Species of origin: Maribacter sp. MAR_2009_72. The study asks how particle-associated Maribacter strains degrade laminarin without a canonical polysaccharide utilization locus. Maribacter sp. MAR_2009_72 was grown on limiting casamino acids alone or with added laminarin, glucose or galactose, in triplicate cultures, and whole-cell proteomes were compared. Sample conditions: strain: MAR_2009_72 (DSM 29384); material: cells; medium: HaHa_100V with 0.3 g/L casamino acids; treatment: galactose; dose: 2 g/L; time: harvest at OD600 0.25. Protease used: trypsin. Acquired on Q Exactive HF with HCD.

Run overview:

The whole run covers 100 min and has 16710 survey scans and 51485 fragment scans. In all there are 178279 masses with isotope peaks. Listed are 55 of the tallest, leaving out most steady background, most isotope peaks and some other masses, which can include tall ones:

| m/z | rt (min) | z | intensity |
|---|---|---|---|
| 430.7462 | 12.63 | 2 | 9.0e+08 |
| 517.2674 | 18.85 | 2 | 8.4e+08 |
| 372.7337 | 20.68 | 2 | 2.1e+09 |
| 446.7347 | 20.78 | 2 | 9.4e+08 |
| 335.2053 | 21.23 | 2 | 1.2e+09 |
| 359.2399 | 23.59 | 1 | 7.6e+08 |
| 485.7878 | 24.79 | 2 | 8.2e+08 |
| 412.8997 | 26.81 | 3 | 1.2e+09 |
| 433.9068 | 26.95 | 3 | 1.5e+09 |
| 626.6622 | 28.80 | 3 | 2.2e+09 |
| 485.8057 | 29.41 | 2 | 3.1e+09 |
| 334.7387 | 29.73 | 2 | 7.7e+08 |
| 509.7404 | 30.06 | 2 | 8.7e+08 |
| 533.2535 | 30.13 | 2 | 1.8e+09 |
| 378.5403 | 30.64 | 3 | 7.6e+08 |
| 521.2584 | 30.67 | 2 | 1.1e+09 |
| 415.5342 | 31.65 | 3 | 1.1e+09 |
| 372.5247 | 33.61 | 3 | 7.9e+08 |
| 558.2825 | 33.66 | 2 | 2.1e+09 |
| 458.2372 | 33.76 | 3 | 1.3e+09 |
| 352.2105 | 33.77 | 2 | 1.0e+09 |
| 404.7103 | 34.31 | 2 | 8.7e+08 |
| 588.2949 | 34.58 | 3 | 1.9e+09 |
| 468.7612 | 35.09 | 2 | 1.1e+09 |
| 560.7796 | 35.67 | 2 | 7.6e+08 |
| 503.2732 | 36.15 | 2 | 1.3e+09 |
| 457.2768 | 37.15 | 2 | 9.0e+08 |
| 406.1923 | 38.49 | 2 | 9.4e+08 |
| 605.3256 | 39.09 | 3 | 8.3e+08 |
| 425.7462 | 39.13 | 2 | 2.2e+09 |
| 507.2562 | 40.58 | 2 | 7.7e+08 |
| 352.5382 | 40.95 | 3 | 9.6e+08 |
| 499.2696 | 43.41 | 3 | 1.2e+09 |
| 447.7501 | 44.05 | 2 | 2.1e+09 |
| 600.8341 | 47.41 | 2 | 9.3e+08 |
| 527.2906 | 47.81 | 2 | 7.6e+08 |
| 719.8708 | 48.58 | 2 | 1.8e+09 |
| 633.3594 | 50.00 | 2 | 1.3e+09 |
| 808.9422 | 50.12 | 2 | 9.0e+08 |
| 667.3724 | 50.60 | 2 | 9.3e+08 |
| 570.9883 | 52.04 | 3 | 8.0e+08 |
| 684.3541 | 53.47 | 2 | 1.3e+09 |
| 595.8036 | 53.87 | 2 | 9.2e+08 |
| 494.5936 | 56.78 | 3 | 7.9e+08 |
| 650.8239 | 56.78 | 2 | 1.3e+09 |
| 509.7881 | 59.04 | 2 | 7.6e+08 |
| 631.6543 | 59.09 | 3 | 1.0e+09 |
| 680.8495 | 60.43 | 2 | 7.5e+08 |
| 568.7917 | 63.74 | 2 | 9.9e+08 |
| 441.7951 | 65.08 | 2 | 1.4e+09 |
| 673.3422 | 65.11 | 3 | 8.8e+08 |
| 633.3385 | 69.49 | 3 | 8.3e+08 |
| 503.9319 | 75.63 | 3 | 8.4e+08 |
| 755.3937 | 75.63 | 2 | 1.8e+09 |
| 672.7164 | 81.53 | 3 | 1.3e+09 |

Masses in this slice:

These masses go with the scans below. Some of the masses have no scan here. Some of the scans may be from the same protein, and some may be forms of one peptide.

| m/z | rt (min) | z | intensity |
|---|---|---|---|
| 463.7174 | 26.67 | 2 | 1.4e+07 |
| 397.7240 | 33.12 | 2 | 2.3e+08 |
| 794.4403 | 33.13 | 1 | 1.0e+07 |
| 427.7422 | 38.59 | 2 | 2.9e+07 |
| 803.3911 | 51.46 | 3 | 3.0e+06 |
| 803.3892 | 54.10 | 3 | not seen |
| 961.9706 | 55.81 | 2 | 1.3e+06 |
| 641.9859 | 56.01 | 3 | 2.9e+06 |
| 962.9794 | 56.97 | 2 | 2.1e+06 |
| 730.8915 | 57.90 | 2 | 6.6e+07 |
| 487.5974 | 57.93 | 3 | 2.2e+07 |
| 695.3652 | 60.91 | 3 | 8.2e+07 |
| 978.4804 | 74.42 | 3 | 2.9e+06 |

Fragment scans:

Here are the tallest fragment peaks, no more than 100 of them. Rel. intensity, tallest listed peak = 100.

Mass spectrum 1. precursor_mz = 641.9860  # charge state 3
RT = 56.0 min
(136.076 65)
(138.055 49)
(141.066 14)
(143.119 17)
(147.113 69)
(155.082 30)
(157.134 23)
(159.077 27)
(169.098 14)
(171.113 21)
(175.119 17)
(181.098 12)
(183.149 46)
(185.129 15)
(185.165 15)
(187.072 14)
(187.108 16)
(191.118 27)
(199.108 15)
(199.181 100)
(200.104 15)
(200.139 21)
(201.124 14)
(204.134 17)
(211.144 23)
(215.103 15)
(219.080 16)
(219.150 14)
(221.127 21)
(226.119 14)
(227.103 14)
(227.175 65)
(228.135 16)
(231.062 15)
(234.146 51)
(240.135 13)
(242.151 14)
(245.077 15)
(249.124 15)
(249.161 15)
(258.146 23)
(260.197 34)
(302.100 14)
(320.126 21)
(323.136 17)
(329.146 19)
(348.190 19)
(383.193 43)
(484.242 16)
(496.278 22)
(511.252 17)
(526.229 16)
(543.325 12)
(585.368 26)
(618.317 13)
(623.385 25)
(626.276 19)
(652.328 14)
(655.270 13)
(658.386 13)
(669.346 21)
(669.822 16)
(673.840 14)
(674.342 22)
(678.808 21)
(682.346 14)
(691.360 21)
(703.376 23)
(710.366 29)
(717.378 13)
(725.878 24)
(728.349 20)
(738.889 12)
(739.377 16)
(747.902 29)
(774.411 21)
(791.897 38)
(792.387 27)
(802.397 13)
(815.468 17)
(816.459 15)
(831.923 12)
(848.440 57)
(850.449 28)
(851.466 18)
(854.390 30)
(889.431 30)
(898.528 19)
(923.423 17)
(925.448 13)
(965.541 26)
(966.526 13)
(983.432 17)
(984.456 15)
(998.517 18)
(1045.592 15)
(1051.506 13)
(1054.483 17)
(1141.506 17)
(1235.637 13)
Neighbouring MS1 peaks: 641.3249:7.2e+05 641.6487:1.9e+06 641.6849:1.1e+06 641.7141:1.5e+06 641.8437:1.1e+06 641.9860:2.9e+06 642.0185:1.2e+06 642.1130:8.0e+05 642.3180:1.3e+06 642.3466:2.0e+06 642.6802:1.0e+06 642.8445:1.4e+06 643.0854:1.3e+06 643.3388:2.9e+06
Sequence: IAGAELNISAEDIDYSNK via the M+1 peak
Match confidence: 98%
Close rivals: none in contention
Source protein: Beta sliding clamp (SAMN05192545_1914, A0ABY0UI14, Maribacter dokdonensis)
Peak identities:
- 147.113: y1 +K
- 348.190: y3 +SN
- 511.252: y4 +Y
- 626.276: y5 +D
- 854.390: y7 +DI
- 983.432: y8 +E
- 1054.483: y9 +A
- 1141.506: y10 +S
- 185.129: b2 +IA
- 242.151: b3 +G
- 652.328: b7-NH3
- 851.466: b9-H2O
- 157.134: a2
- 136.076: imm. Y

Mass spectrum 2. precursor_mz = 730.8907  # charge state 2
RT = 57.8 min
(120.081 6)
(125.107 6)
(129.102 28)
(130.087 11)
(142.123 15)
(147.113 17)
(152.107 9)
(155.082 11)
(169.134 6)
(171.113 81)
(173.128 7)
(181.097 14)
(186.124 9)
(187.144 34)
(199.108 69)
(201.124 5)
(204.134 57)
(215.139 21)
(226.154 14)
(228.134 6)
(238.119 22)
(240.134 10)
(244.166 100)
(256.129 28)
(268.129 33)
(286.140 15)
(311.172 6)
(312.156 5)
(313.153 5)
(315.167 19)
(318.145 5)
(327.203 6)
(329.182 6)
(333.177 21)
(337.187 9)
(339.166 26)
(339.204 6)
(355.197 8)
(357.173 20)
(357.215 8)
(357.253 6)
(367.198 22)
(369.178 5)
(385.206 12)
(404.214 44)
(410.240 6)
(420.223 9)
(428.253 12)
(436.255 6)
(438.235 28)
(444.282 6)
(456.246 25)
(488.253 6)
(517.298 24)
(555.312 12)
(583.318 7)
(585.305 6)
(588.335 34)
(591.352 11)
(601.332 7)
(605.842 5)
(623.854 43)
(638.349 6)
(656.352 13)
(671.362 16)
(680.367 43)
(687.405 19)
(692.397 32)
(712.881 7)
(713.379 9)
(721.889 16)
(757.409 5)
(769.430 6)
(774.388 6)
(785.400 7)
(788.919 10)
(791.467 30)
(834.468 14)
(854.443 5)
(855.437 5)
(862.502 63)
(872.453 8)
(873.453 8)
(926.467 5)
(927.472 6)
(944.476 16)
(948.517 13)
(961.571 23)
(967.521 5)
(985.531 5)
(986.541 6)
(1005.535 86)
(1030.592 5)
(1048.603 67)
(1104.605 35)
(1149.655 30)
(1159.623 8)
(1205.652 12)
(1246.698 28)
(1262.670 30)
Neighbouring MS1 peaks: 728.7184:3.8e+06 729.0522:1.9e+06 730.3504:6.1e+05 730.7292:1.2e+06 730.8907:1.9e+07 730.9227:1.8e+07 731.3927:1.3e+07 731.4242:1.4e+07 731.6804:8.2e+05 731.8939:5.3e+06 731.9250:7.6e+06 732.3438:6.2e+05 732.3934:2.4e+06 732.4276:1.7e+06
Sequence: TPGTVGNFVALAEGK
Match confidence: 99%
Close rivals: none in contention
Source protein: Peptidyl-prolyl cis-trans isomerase (CJ263_02195, A0A223V2Q0, Maribacter cobaltidurans)
Peak identities:
- 147.113: y1 +K
- 204.134: y2 +G
- 333.177: y3 +E
- 404.214: y4 +A
- 517.298: y5 +L
- 588.335: y6 +A
- 687.405: y7 +V
- 834.468: y8 +F
- 948.517: y9 +N
- 1005.535: y10 +G
- 1104.605: y11 +V
- 1205.652: y12 +T
- 1262.670: y13 +G
- 680.367: y14^2+ +P
- 199.108: b2 +TP
- 256.129: b3 +G
- 357.173: b4 +T
- 456.246: b5 +V
- 873.453: b9
- 944.476: b10 +A
- 129.102: y1-H2O
- 130.087: y1-NH3
- 186.124: y2-H2O
- 315.167: y3-H2O
- 671.362: y14-H2O^2+
- 181.097: b2-H2O
- 238.119: b3-H2O
- 339.166: b4-H2O
- 438.235: b5-H2O
- 855.437: b9-H2O
- 926.467: b10-H2O
- 171.113: a2
- 228.134: a3
- 329.182: a4
- 428.253: a5
- 721.889: precursor-H2O^2+
- 155.082: int. PG
- 173.128: int. TV-CO
- 201.124: int. TV
- 355.197: int. PGTV
- 385.206: int. ALAE
- 120.081: imm. F
- 927.472: b10-H2O isotope
Another precursor seems to contribute: LTPTSVAVTFSIPK (2+, m/z 730.92): b2 215.139, y2 244.166, y4 444.282, y5 591.352, y6 692.397, y7 791.467, y8 862.502, y9 961.571, y10 1048.603, y11 1149.655, y12 1246.698

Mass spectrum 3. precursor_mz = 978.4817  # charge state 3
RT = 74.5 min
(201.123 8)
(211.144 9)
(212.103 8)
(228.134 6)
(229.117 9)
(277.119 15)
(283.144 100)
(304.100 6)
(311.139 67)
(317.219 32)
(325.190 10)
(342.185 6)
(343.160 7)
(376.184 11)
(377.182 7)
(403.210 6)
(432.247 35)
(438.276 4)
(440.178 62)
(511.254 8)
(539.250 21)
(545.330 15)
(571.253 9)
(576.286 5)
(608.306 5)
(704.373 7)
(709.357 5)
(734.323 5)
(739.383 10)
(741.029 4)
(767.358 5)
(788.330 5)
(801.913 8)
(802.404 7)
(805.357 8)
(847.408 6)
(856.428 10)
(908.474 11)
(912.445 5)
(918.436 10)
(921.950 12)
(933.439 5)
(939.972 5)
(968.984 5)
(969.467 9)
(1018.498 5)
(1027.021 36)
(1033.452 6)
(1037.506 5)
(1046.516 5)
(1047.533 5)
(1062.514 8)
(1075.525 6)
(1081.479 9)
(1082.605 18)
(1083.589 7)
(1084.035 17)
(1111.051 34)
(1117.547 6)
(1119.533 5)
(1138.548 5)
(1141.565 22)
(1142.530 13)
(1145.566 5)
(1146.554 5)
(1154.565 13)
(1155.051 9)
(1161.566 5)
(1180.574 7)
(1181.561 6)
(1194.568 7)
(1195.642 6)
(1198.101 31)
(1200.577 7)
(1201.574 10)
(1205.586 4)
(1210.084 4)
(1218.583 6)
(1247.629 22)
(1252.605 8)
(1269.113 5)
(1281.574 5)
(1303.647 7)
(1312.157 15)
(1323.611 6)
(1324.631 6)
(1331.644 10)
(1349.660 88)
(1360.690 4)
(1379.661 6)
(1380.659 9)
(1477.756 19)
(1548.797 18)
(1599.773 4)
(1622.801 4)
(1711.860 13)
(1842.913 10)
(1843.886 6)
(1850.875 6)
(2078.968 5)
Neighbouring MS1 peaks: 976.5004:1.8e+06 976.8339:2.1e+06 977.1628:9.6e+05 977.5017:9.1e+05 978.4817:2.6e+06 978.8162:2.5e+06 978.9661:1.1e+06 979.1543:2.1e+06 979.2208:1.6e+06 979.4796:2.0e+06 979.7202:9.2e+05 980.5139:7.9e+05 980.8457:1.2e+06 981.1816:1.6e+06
Sequence: YFEVIDNPIMYAKPNTESFEIN(deam)GIK
Match confidence: 99%
Close rivals: none in contention
Peak identities:
- 317.219: y3 +GIK
- 432.247: y4 +N(deam)
- 545.330: y5 +I
- 908.474: y8 +SFE
- 1037.506: y9 +E
- 1138.548: y10 +T
- 1252.605: y11 +N
- 1349.660: y12 +P
- 1477.756: y13 +K
- 739.383: y13^2+
- 1548.797: y14 +A
- 1711.860: y15 +Y
- 856.428: y15^2+
- 1842.913: y16 +M
- 921.950: y16^2+
- 1027.021: y18^2+ +PI
- 1084.035: y19^2+ +N
- 1141.565: y20^2+ +D
- 1198.101: y21^2+ +I
- 1247.629: y22^2+ +V
- 1312.157: y23^2+ +E
- 311.139: b2 +YF
- 440.178: b3 +E
- 539.250: b4 +V
- 767.358: b6 +ID
- 1331.644: y12-H2O
- 1018.498: y18-NH3^2+
- 1075.525: y19-NH3^2+
- 1303.647: y23-NH3^2+
- 939.972: b16-H2O^2+
- 283.144: a2
- 511.254: a4
- 201.123: int. EV-CO
- 211.144: int. PI
- 212.103: int. NP
- 229.117: int. EV
- 277.119: int. FE
- 325.190: int. NPI
- 342.185: int. PIM
- 343.160: int. IDN
- 376.184: int. FEV
- 576.286: int. PIMYA

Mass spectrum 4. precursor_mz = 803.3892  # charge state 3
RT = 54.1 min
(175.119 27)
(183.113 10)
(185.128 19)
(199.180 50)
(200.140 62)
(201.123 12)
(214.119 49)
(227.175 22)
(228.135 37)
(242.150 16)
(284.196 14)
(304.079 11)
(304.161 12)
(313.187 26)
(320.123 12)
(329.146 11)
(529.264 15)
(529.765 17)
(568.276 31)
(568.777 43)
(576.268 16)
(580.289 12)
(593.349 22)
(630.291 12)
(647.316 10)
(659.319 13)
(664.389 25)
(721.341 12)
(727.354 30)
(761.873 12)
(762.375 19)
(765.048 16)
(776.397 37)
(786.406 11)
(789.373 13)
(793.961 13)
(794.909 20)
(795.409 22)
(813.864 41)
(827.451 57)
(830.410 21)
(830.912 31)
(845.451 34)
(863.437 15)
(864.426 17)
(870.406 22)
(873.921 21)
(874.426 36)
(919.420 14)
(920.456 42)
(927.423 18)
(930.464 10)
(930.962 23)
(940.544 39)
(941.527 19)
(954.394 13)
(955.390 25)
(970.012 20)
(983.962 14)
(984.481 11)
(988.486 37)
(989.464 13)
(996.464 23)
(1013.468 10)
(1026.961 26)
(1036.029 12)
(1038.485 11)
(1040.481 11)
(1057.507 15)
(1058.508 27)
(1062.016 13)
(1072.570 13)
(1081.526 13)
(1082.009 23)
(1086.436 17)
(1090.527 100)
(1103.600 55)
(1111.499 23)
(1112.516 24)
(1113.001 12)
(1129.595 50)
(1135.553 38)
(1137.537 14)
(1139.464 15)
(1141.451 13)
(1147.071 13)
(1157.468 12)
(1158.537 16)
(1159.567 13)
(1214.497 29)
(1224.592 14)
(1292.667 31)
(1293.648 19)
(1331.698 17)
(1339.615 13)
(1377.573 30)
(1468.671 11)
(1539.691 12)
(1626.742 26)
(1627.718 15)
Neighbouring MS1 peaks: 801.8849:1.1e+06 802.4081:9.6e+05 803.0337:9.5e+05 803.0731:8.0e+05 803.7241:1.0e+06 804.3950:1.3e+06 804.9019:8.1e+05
Sequence: IAGAELNISAEDIDYSNKAEER
Match confidence: 99%
Close rivals: none in contention
Source protein: Beta sliding clamp (SAMN05192545_1914, A0ABY0UI14, Maribacter dokdonensis)
Peak identities:
- 175.119: y1 +R
- 304.161: y2 +E
- 996.464: y8
- 1111.499: y9 +D
- 1224.592: y10 +I
- 1339.615: y11 +D
- 1468.671: y12 +E
- 1539.691: y13 +A
- 1626.742: y14 +S
- 813.864: y14^2+
- 870.406: y15^2+ +I
- 927.423: y16^2+ +N
- 983.962: y17^2+ +L
- 1112.516: y20^2+ +GAE
- 185.128: b2 +IA
- 242.150: b3 +G
- 313.187: b4 +A
- 988.486: b19^2+

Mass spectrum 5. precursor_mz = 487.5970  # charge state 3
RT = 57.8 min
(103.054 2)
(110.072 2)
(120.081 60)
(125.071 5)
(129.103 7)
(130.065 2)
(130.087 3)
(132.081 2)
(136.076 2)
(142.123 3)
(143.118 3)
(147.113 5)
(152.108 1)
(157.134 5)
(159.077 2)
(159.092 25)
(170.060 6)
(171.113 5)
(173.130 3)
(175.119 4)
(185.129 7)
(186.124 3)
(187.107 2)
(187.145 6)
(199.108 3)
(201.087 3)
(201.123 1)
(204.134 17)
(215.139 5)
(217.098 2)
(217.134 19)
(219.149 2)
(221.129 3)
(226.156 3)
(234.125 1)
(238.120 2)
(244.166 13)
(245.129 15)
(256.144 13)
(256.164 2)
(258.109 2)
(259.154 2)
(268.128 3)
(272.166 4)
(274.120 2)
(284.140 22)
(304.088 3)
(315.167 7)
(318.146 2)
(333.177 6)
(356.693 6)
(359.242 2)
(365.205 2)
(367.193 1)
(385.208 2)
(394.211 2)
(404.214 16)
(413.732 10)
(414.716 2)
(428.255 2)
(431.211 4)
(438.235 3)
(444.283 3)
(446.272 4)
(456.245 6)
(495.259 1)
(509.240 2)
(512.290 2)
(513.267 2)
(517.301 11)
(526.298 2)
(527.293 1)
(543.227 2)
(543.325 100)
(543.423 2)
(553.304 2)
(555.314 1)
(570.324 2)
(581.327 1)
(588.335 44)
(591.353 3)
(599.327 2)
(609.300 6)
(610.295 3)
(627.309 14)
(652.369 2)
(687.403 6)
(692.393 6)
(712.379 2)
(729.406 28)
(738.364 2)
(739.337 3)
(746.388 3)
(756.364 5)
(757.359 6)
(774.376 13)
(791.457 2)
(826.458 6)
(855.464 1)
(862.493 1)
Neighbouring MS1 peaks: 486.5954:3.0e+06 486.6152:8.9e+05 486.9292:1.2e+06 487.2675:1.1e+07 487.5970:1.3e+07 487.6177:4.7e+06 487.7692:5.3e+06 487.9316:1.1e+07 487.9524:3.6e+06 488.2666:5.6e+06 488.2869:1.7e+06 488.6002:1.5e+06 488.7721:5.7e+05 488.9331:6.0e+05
The same neutral mass as scan 2, at another charge and at about the same time. Recurring here: scan 2's b5, y1, y2, y3, y4, y5, y6 and y7.
Sequence: TPGTVGNFVALAEGK
Match confidence: 99%
Close rivals: none in contention
Source protein: Peptidyl-prolyl cis-trans isomerase (CJ263_02195, A0A223V2Q0, Maribacter cobaltidurans)
Peak identities:
- 147.113: y1 +K
- 204.134: y2 +G
- 333.177: y3 +E
- 404.214: y4 +A
- 517.301: y5 +L
- 259.154: y5^2+
- 588.335: y6 +A
- 687.403: y7 +V
- 199.108: b2 +TP
- 456.245: b5 +GTV
- 513.267: b6 +G
- 627.309: b7 +N
- 774.376: b8 +F
- 129.103: y1-H2O
- 130.087: y1-NH3
- 186.124: y2-H2O
- 187.107: y2-NH3
- 315.167: y3-H2O
- 570.324: y6-H2O
- 238.120: b3-H2O
- 438.235: b5-H2O
- 495.259: b6-H2O
- 609.300: b7-H2O
- 756.364: b8-H2O
- 757.359: b8-NH3
- 171.113: a2
- 746.388: a8
- 256.164: int. ALA
- 258.109: int. AEG
- 385.208: int. ALAE
- 120.081: imm. F

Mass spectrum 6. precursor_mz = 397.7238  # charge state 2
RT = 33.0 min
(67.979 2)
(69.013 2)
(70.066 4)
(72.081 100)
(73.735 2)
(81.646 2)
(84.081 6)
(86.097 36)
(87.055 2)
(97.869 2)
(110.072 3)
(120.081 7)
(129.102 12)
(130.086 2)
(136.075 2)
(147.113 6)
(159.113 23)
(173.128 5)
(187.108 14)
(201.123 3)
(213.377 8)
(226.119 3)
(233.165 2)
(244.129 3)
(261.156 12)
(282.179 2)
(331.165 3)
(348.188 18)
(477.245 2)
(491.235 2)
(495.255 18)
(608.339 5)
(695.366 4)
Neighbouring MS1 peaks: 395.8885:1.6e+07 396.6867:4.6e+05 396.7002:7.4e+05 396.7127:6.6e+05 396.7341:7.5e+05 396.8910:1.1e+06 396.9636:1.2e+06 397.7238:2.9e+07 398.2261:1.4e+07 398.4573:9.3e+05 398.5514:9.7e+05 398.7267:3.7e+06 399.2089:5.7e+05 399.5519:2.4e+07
Sequence: VSIFSNK
Match confidence: 99%
Close rivals: none in contention
Source protein: Beta sliding clamp (SAMN05192545_1914, A0ABY0UI14, Maribacter dokdonensis)
Peak identities:
- 147.113: y1 +K
- 261.156: y2 +N
- 348.188: y3 +S
- 495.255: y4 +F
- 608.339: y5 +I
- 695.366: y6 +S
- 187.108: b2 +VS
- 129.102: y1-H2O
- 130.086: y1-NH3
- 244.129: y2-NH3
- 331.165: y3-NH3
- 477.245: y4-H2O
- 282.179: b3-H2O
- 159.113: a2
- 173.128: int. SI-CO
- 201.123: int. SI
- 72.081: imm. V
- 84.081: imm. K-NH3
- 86.097: imm. L/I
- 87.055: imm. N
- 120.081: imm. F

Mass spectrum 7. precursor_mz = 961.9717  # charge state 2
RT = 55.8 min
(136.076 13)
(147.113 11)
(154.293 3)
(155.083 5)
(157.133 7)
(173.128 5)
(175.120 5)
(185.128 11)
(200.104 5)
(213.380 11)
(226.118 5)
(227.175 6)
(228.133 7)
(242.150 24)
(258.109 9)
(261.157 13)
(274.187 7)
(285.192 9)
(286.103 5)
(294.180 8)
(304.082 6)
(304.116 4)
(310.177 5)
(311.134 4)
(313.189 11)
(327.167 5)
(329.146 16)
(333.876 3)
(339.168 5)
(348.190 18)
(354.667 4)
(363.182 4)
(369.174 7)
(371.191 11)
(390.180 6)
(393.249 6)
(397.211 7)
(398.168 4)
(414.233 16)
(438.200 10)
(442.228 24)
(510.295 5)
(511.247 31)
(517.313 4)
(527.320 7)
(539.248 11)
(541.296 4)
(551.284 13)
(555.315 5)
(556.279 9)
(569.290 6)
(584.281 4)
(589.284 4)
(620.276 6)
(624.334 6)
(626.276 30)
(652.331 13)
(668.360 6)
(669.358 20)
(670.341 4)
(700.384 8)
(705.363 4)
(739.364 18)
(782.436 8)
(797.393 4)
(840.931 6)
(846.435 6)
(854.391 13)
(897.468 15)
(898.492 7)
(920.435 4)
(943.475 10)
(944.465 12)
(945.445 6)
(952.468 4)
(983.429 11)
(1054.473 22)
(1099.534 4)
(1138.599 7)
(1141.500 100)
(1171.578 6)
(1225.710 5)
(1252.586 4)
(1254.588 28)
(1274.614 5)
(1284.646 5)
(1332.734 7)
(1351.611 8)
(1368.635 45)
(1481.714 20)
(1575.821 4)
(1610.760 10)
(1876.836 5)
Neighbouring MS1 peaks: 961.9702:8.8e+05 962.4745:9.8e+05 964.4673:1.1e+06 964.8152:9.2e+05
Against scan 4, the neutral mass is about 485.22 Da lighter. Shared peaks include that scan's b2, b3 and b4. Moved by the same mass: scan 4's y8 to 511.247 (y4 here), y9 to 626.276 (y5 here), y10 to 739.364 (y6 here), y11 to 854.391 (y7 here), y13 to 1054.473 (y9 here).
Sequence: IAGAELNISAEDIDYSNK
Match confidence: 99%
Close rivals: none in contention
Source protein: Beta sliding clamp (SAMN05192545_1914, A0ABY0UI14, Maribacter dokdonensis)
Peak identities:
- 147.113: y1 +K
- 261.157: y2 +N
- 348.190: y3 +S
- 511.247: y4 +Y
- 626.276: y5 +D
- 739.364: y6 +I
- 854.391: y7 +D
- 983.429: y8 +E
- 1054.473: y9 +A
- 1141.500: y10 +S
- 1254.588: y11 +I
- 1368.635: y12 +N
- 1481.714: y13 +L
- 1610.760: y14 +E
- 185.128: b2 +IA
- 242.150: b3 +G
- 313.189: b4 +A
- 442.228: b5 +E
- 555.315: b6 +L
- 669.358: b7 +N
- 782.436: b8 +I
- 1351.611: y12-NH3
- 652.331: b7-NH3
- 157.133: a2
- 285.192: a4
- 414.233: a5
- 527.320: a6
- 200.104: int. AGA
- 228.133: int. LN
- 258.109: int. GAE
- 329.146: int. AGAE
- 371.191: int. GAEL
- 136.076: imm. Y

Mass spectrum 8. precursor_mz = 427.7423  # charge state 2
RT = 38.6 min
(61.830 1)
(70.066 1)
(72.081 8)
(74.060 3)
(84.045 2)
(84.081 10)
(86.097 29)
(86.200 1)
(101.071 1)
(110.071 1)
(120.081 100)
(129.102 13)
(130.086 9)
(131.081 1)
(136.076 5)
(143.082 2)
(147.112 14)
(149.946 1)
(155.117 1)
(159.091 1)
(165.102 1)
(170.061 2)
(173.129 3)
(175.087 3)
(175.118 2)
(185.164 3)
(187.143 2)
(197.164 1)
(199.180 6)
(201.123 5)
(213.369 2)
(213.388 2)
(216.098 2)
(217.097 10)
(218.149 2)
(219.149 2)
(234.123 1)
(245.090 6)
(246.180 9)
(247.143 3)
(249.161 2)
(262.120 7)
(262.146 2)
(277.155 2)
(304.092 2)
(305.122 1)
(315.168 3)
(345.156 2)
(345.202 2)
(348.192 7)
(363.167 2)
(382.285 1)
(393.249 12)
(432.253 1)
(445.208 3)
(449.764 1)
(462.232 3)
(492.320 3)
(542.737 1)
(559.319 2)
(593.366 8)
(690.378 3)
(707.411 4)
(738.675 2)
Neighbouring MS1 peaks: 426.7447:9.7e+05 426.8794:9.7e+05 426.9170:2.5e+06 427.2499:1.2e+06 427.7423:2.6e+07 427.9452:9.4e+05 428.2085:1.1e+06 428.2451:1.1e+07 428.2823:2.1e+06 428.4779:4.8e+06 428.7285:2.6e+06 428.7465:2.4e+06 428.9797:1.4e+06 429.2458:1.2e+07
Sequence: FNTVFVK
Match confidence: 99%
Close rivals: none in contention
Peak identities:
- 147.112: y1 +K
- 246.180: y2 +V
- 393.249: y3 +F
- 492.320: y4 +V
- 593.366: y5 +T
- 707.411: y6 +N
- 262.120: b2 +FN
- 363.167: b3 +T
- 462.232: b4 +V
- 129.102: y1-H2O
- 130.086: y1-NH3
- 690.378: y6-NH3
- 345.202: y6-H2O^2+
- 245.090: b2-NH3
- 345.156: b3-H2O
- 445.208: b4-NH3
- 234.123: a2
- 173.129: int. TV-CO
- 201.123: int. TV
- 216.098: int. NT
- 219.149: int. VF-CO
- 247.143: int. VF
- 315.168: int. NTV
- 348.192: int. TVF
- 72.081: imm. V
- 74.060: imm. T
- 84.081: imm. K-NH3
- 120.081: imm. F

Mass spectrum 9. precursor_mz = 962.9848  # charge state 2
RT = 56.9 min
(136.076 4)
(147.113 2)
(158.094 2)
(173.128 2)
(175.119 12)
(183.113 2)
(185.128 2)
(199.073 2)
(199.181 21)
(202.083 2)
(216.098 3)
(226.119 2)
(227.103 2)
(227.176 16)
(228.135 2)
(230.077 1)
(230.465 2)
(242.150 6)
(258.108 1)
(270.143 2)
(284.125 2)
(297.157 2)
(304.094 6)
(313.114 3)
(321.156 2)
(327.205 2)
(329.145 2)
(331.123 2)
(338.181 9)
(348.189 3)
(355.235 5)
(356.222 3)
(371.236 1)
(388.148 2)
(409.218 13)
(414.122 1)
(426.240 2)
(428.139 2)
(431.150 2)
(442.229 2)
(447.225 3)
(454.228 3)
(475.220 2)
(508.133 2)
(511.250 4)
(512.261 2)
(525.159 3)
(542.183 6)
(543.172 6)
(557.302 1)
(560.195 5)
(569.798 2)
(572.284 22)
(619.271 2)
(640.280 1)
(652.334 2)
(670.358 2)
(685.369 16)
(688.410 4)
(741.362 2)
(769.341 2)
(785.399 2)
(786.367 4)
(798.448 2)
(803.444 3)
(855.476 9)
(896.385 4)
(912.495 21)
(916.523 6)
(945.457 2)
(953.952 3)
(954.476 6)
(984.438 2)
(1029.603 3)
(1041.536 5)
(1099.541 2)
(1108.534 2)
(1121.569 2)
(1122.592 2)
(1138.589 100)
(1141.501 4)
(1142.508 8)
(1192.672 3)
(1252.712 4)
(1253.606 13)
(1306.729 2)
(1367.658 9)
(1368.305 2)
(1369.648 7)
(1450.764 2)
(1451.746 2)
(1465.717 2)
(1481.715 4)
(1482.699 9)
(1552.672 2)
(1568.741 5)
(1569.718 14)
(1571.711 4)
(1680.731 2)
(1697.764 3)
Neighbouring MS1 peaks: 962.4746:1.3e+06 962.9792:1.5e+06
Sequence: IAGAELNISAEDIDYSNK via the M+2 peak
Match confidence: 60%
Close rivals: none of these [40%]
Source protein: Beta sliding clamp (SAMN05192545_1914, A0ABY0UI14, Maribacter dokdonensis), if the peptide is right
Peak identities:
- 147.113: y1 +K
- 348.189: y3 +SN
- 511.250: y4 +Y
- 1141.501: y10
- 1481.715: y13 +LNI
- 741.362: y13^2+
- 185.128: b2 +IA
- 242.150: b3 +G
- 442.229: b5 +AE
- 652.334: b7-NH3
- 136.076: imm. Y
- 1142.508: y10 isotope

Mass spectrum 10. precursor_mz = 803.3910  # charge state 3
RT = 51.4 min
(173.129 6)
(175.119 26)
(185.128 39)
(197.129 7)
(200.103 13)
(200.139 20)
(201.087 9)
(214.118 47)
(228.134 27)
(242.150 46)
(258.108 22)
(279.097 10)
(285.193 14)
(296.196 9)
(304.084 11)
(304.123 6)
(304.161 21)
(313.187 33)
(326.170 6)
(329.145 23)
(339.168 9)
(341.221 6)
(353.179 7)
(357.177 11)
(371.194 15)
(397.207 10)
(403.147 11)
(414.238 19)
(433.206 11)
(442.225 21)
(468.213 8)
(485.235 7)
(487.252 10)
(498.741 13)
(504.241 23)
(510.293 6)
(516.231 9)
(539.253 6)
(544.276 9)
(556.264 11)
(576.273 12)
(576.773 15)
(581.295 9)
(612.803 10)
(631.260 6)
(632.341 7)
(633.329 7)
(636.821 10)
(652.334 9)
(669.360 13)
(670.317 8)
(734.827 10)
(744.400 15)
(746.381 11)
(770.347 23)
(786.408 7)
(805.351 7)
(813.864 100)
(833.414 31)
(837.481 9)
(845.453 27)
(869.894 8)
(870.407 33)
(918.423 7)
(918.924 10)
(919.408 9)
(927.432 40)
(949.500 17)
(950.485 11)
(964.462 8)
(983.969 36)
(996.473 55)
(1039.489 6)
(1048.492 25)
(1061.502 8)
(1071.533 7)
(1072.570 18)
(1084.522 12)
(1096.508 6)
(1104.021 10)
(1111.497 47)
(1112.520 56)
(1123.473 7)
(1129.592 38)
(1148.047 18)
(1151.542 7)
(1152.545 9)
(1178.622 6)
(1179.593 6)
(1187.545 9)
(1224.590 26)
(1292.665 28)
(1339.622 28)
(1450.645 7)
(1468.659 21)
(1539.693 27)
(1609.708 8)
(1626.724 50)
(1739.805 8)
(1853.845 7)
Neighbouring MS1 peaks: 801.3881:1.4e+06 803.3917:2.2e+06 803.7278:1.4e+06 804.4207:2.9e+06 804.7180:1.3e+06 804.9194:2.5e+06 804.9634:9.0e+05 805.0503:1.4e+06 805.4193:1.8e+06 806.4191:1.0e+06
Same precursor as scan 4, but 3 min earlier. Shared peaks include that scan's y12, y13, y14, y14^2+, y15^2+, y16^2+, y17^2+ and y20^2+.
Sequence: IAGAELNISAEDIDYSNKAEER
Match confidence: 99%
Close rivals: none in contention
Source protein: Beta sliding clamp (SAMN05192545_1914, A0ABY0UI14, Maribacter dokdonensis)
Peak identities:
- 175.119: y1 +R
- 304.161: y2 +E
- 433.206: y3 +E
- 504.241: y4 +A
- 632.341: y5 +K
- 746.381: y6 +N
- 833.414: y7 +S
- 996.473: y8 +Y
- 498.741: y8^2+
- 1111.497: y9 +D
- 556.264: y9^2+
- 1224.590: y10 +I
- 612.803: y10^2+
- 1339.622: y11 +D
- 670.317: y11^2+
- 1468.659: y12 +E
- 734.827: y12^2+
- 1539.693: y13 +A
- 770.347: y13^2+
- 1626.724: y14 +S
- 813.864: y14^2+
- 1739.805: y15 +I
- 870.407: y15^2+
- 1853.845: y16 +N
- 927.432: y16^2+
- 983.969: y17^2+ +L
- 1048.492: y18^2+ +E
- 1112.520: y20^2+ +GA
- 1148.047: y21^2+ +A
- 185.128: b2 +IA
- 242.150: b3 +G
- 313.187: b4 +A
- 442.225: b5 +E
- 669.360: b7 +LN
- 1450.645: y12-H2O
- 1609.708: y14-NH3
- 805.351: y14-NH3^2+
- 918.423: y16-H2O^2+
- 918.924: y16-NH3^2+
- 1039.489: y18-H2O^2+
- 1104.021: y20-NH3^2+
- 652.334: b7-NH3
- 285.193: a4
- 414.238: a5
- 200.103: int. AGA
- 200.139: int. KA
- 201.087: int. AE
- 228.134: int. LN
- 258.108: int. GAE
- 279.097: int. DY
- 329.145: int. AGAE
- 339.168: int. ELN-H2O
- 341.221: int. LNI
- 357.177: int. ELN
- 371.194: int. GAEL
- 403.147: int. SAED

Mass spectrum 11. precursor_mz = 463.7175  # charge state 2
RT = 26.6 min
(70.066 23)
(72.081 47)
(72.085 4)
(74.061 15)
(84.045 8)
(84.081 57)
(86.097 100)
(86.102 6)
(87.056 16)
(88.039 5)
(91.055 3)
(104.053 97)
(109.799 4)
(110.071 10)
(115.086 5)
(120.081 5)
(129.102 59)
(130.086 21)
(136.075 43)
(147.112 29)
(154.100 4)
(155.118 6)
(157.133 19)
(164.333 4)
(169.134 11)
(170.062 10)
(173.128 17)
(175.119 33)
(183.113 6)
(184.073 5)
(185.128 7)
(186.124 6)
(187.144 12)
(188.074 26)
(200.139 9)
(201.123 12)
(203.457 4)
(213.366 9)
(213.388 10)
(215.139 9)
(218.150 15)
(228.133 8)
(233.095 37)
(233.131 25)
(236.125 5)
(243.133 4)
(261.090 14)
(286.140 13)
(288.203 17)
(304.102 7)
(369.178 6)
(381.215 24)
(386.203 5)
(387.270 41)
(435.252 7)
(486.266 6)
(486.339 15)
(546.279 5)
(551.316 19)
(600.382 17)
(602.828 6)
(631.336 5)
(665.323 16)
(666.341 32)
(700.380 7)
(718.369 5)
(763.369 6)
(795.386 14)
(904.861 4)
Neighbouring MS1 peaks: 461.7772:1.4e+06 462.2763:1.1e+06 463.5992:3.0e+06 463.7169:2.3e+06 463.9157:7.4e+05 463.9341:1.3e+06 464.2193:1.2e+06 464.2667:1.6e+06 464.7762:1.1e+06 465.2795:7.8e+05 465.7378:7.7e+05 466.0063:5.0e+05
Sequence: MEDGIYAK
Match confidence: 85%
Close rivals: MEDGLYAK [15%]
Leucine and isoleucine cannot be told apart here.
Source protein: Peptidyl-prolyl cis-trans isomerase (CJ263_02195, A0A223V2Q0, Maribacter cobaltidurans)
Peak identities for the leading candidate:
- 147.112: y1 +K
- 218.150: y2 +A
- 381.215: y3 +Y
- 551.316: y5 +GI
- 666.341: y6 +D
- 795.386: y7 +E
- 261.090: b2 +ME
- 129.102: y1-H2O
- 130.086: y1-NH3
- 200.139: y2-H2O
- 201.123: y2-NH3
- 233.095: a2
- 286.140: int. DGI
- 84.045: imm. E-H2O
- 84.081: imm. K-NH3
- 86.097: imm. L/I
- 88.039: imm. D
- 104.053: imm. M
- 136.075: imm. Y
Another precursor seems to contribute: KSSTLGGSANVVIR (3+, m/z 463.60): y1 175.119, y2 288.203, y3 387.270, y4 486.339, y5 600.382, b7 631.336, b8 718.369

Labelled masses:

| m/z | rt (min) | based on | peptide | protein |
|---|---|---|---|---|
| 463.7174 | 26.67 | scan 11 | MEDGIYAK | Peptidyl-prolyl cis-trans isomerase (A0A223V2Q0) |
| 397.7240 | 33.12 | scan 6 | VSIFSNK | Beta sliding clamp (A0ABY0UI14) |
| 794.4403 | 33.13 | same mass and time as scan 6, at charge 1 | VSIFSNK | Beta sliding clamp (A0ABY0UI14) |
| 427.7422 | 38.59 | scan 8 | FNTVFVK | - |
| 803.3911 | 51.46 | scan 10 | IAGAELNISAEDIDYSNKAEER | Beta sliding clamp (A0ABY0UI14) |
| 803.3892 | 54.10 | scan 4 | IAGAELNISAEDIDYSNKAEER | Beta sliding clamp (A0ABY0UI14) |
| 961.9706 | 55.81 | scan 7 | IAGAELNISAEDIDYSNK | Beta sliding clamp (A0ABY0UI14) |
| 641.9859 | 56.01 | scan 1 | IAGAELNISAEDIDYSNK via the M+1 peak | Beta sliding clamp (A0ABY0UI14) |
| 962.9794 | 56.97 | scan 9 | IAGAELNISAEDIDYSNK via the M+2 peak (uncertain) | Beta sliding clamp (A0ABY0UI14), if the peptide is right |
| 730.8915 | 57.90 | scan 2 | TPGTVGNFVALAEGK | Peptidyl-prolyl cis-trans isomerase (A0A223V2Q0) |
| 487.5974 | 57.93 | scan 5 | TPGTVGNFVALAEGK | Peptidyl-prolyl cis-trans isomerase (A0A223V2Q0) |
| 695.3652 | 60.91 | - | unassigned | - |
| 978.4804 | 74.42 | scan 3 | YFEVIDNPIMYAKPNTESFEIN(deam)GIK | - |

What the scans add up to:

- Scans 1, 4, 6, 7 and 10: 3 peptides of Beta sliding clamp (SAMN05192545_1914, A0ABY0UI14, Maribacter dokdonensis). These scans cover residues 269-275 and 284-305 of its 372 residues. Scan 9 may belong here too.
- Scans 2, 5 and 11: 2 peptides of Peptidyl-prolyl cis-trans isomerase (CJ263_02195, A0A223V2Q0, Maribacter cobaltidurans). These scans cover residues 1-8 and 25-39 of its 310 residues.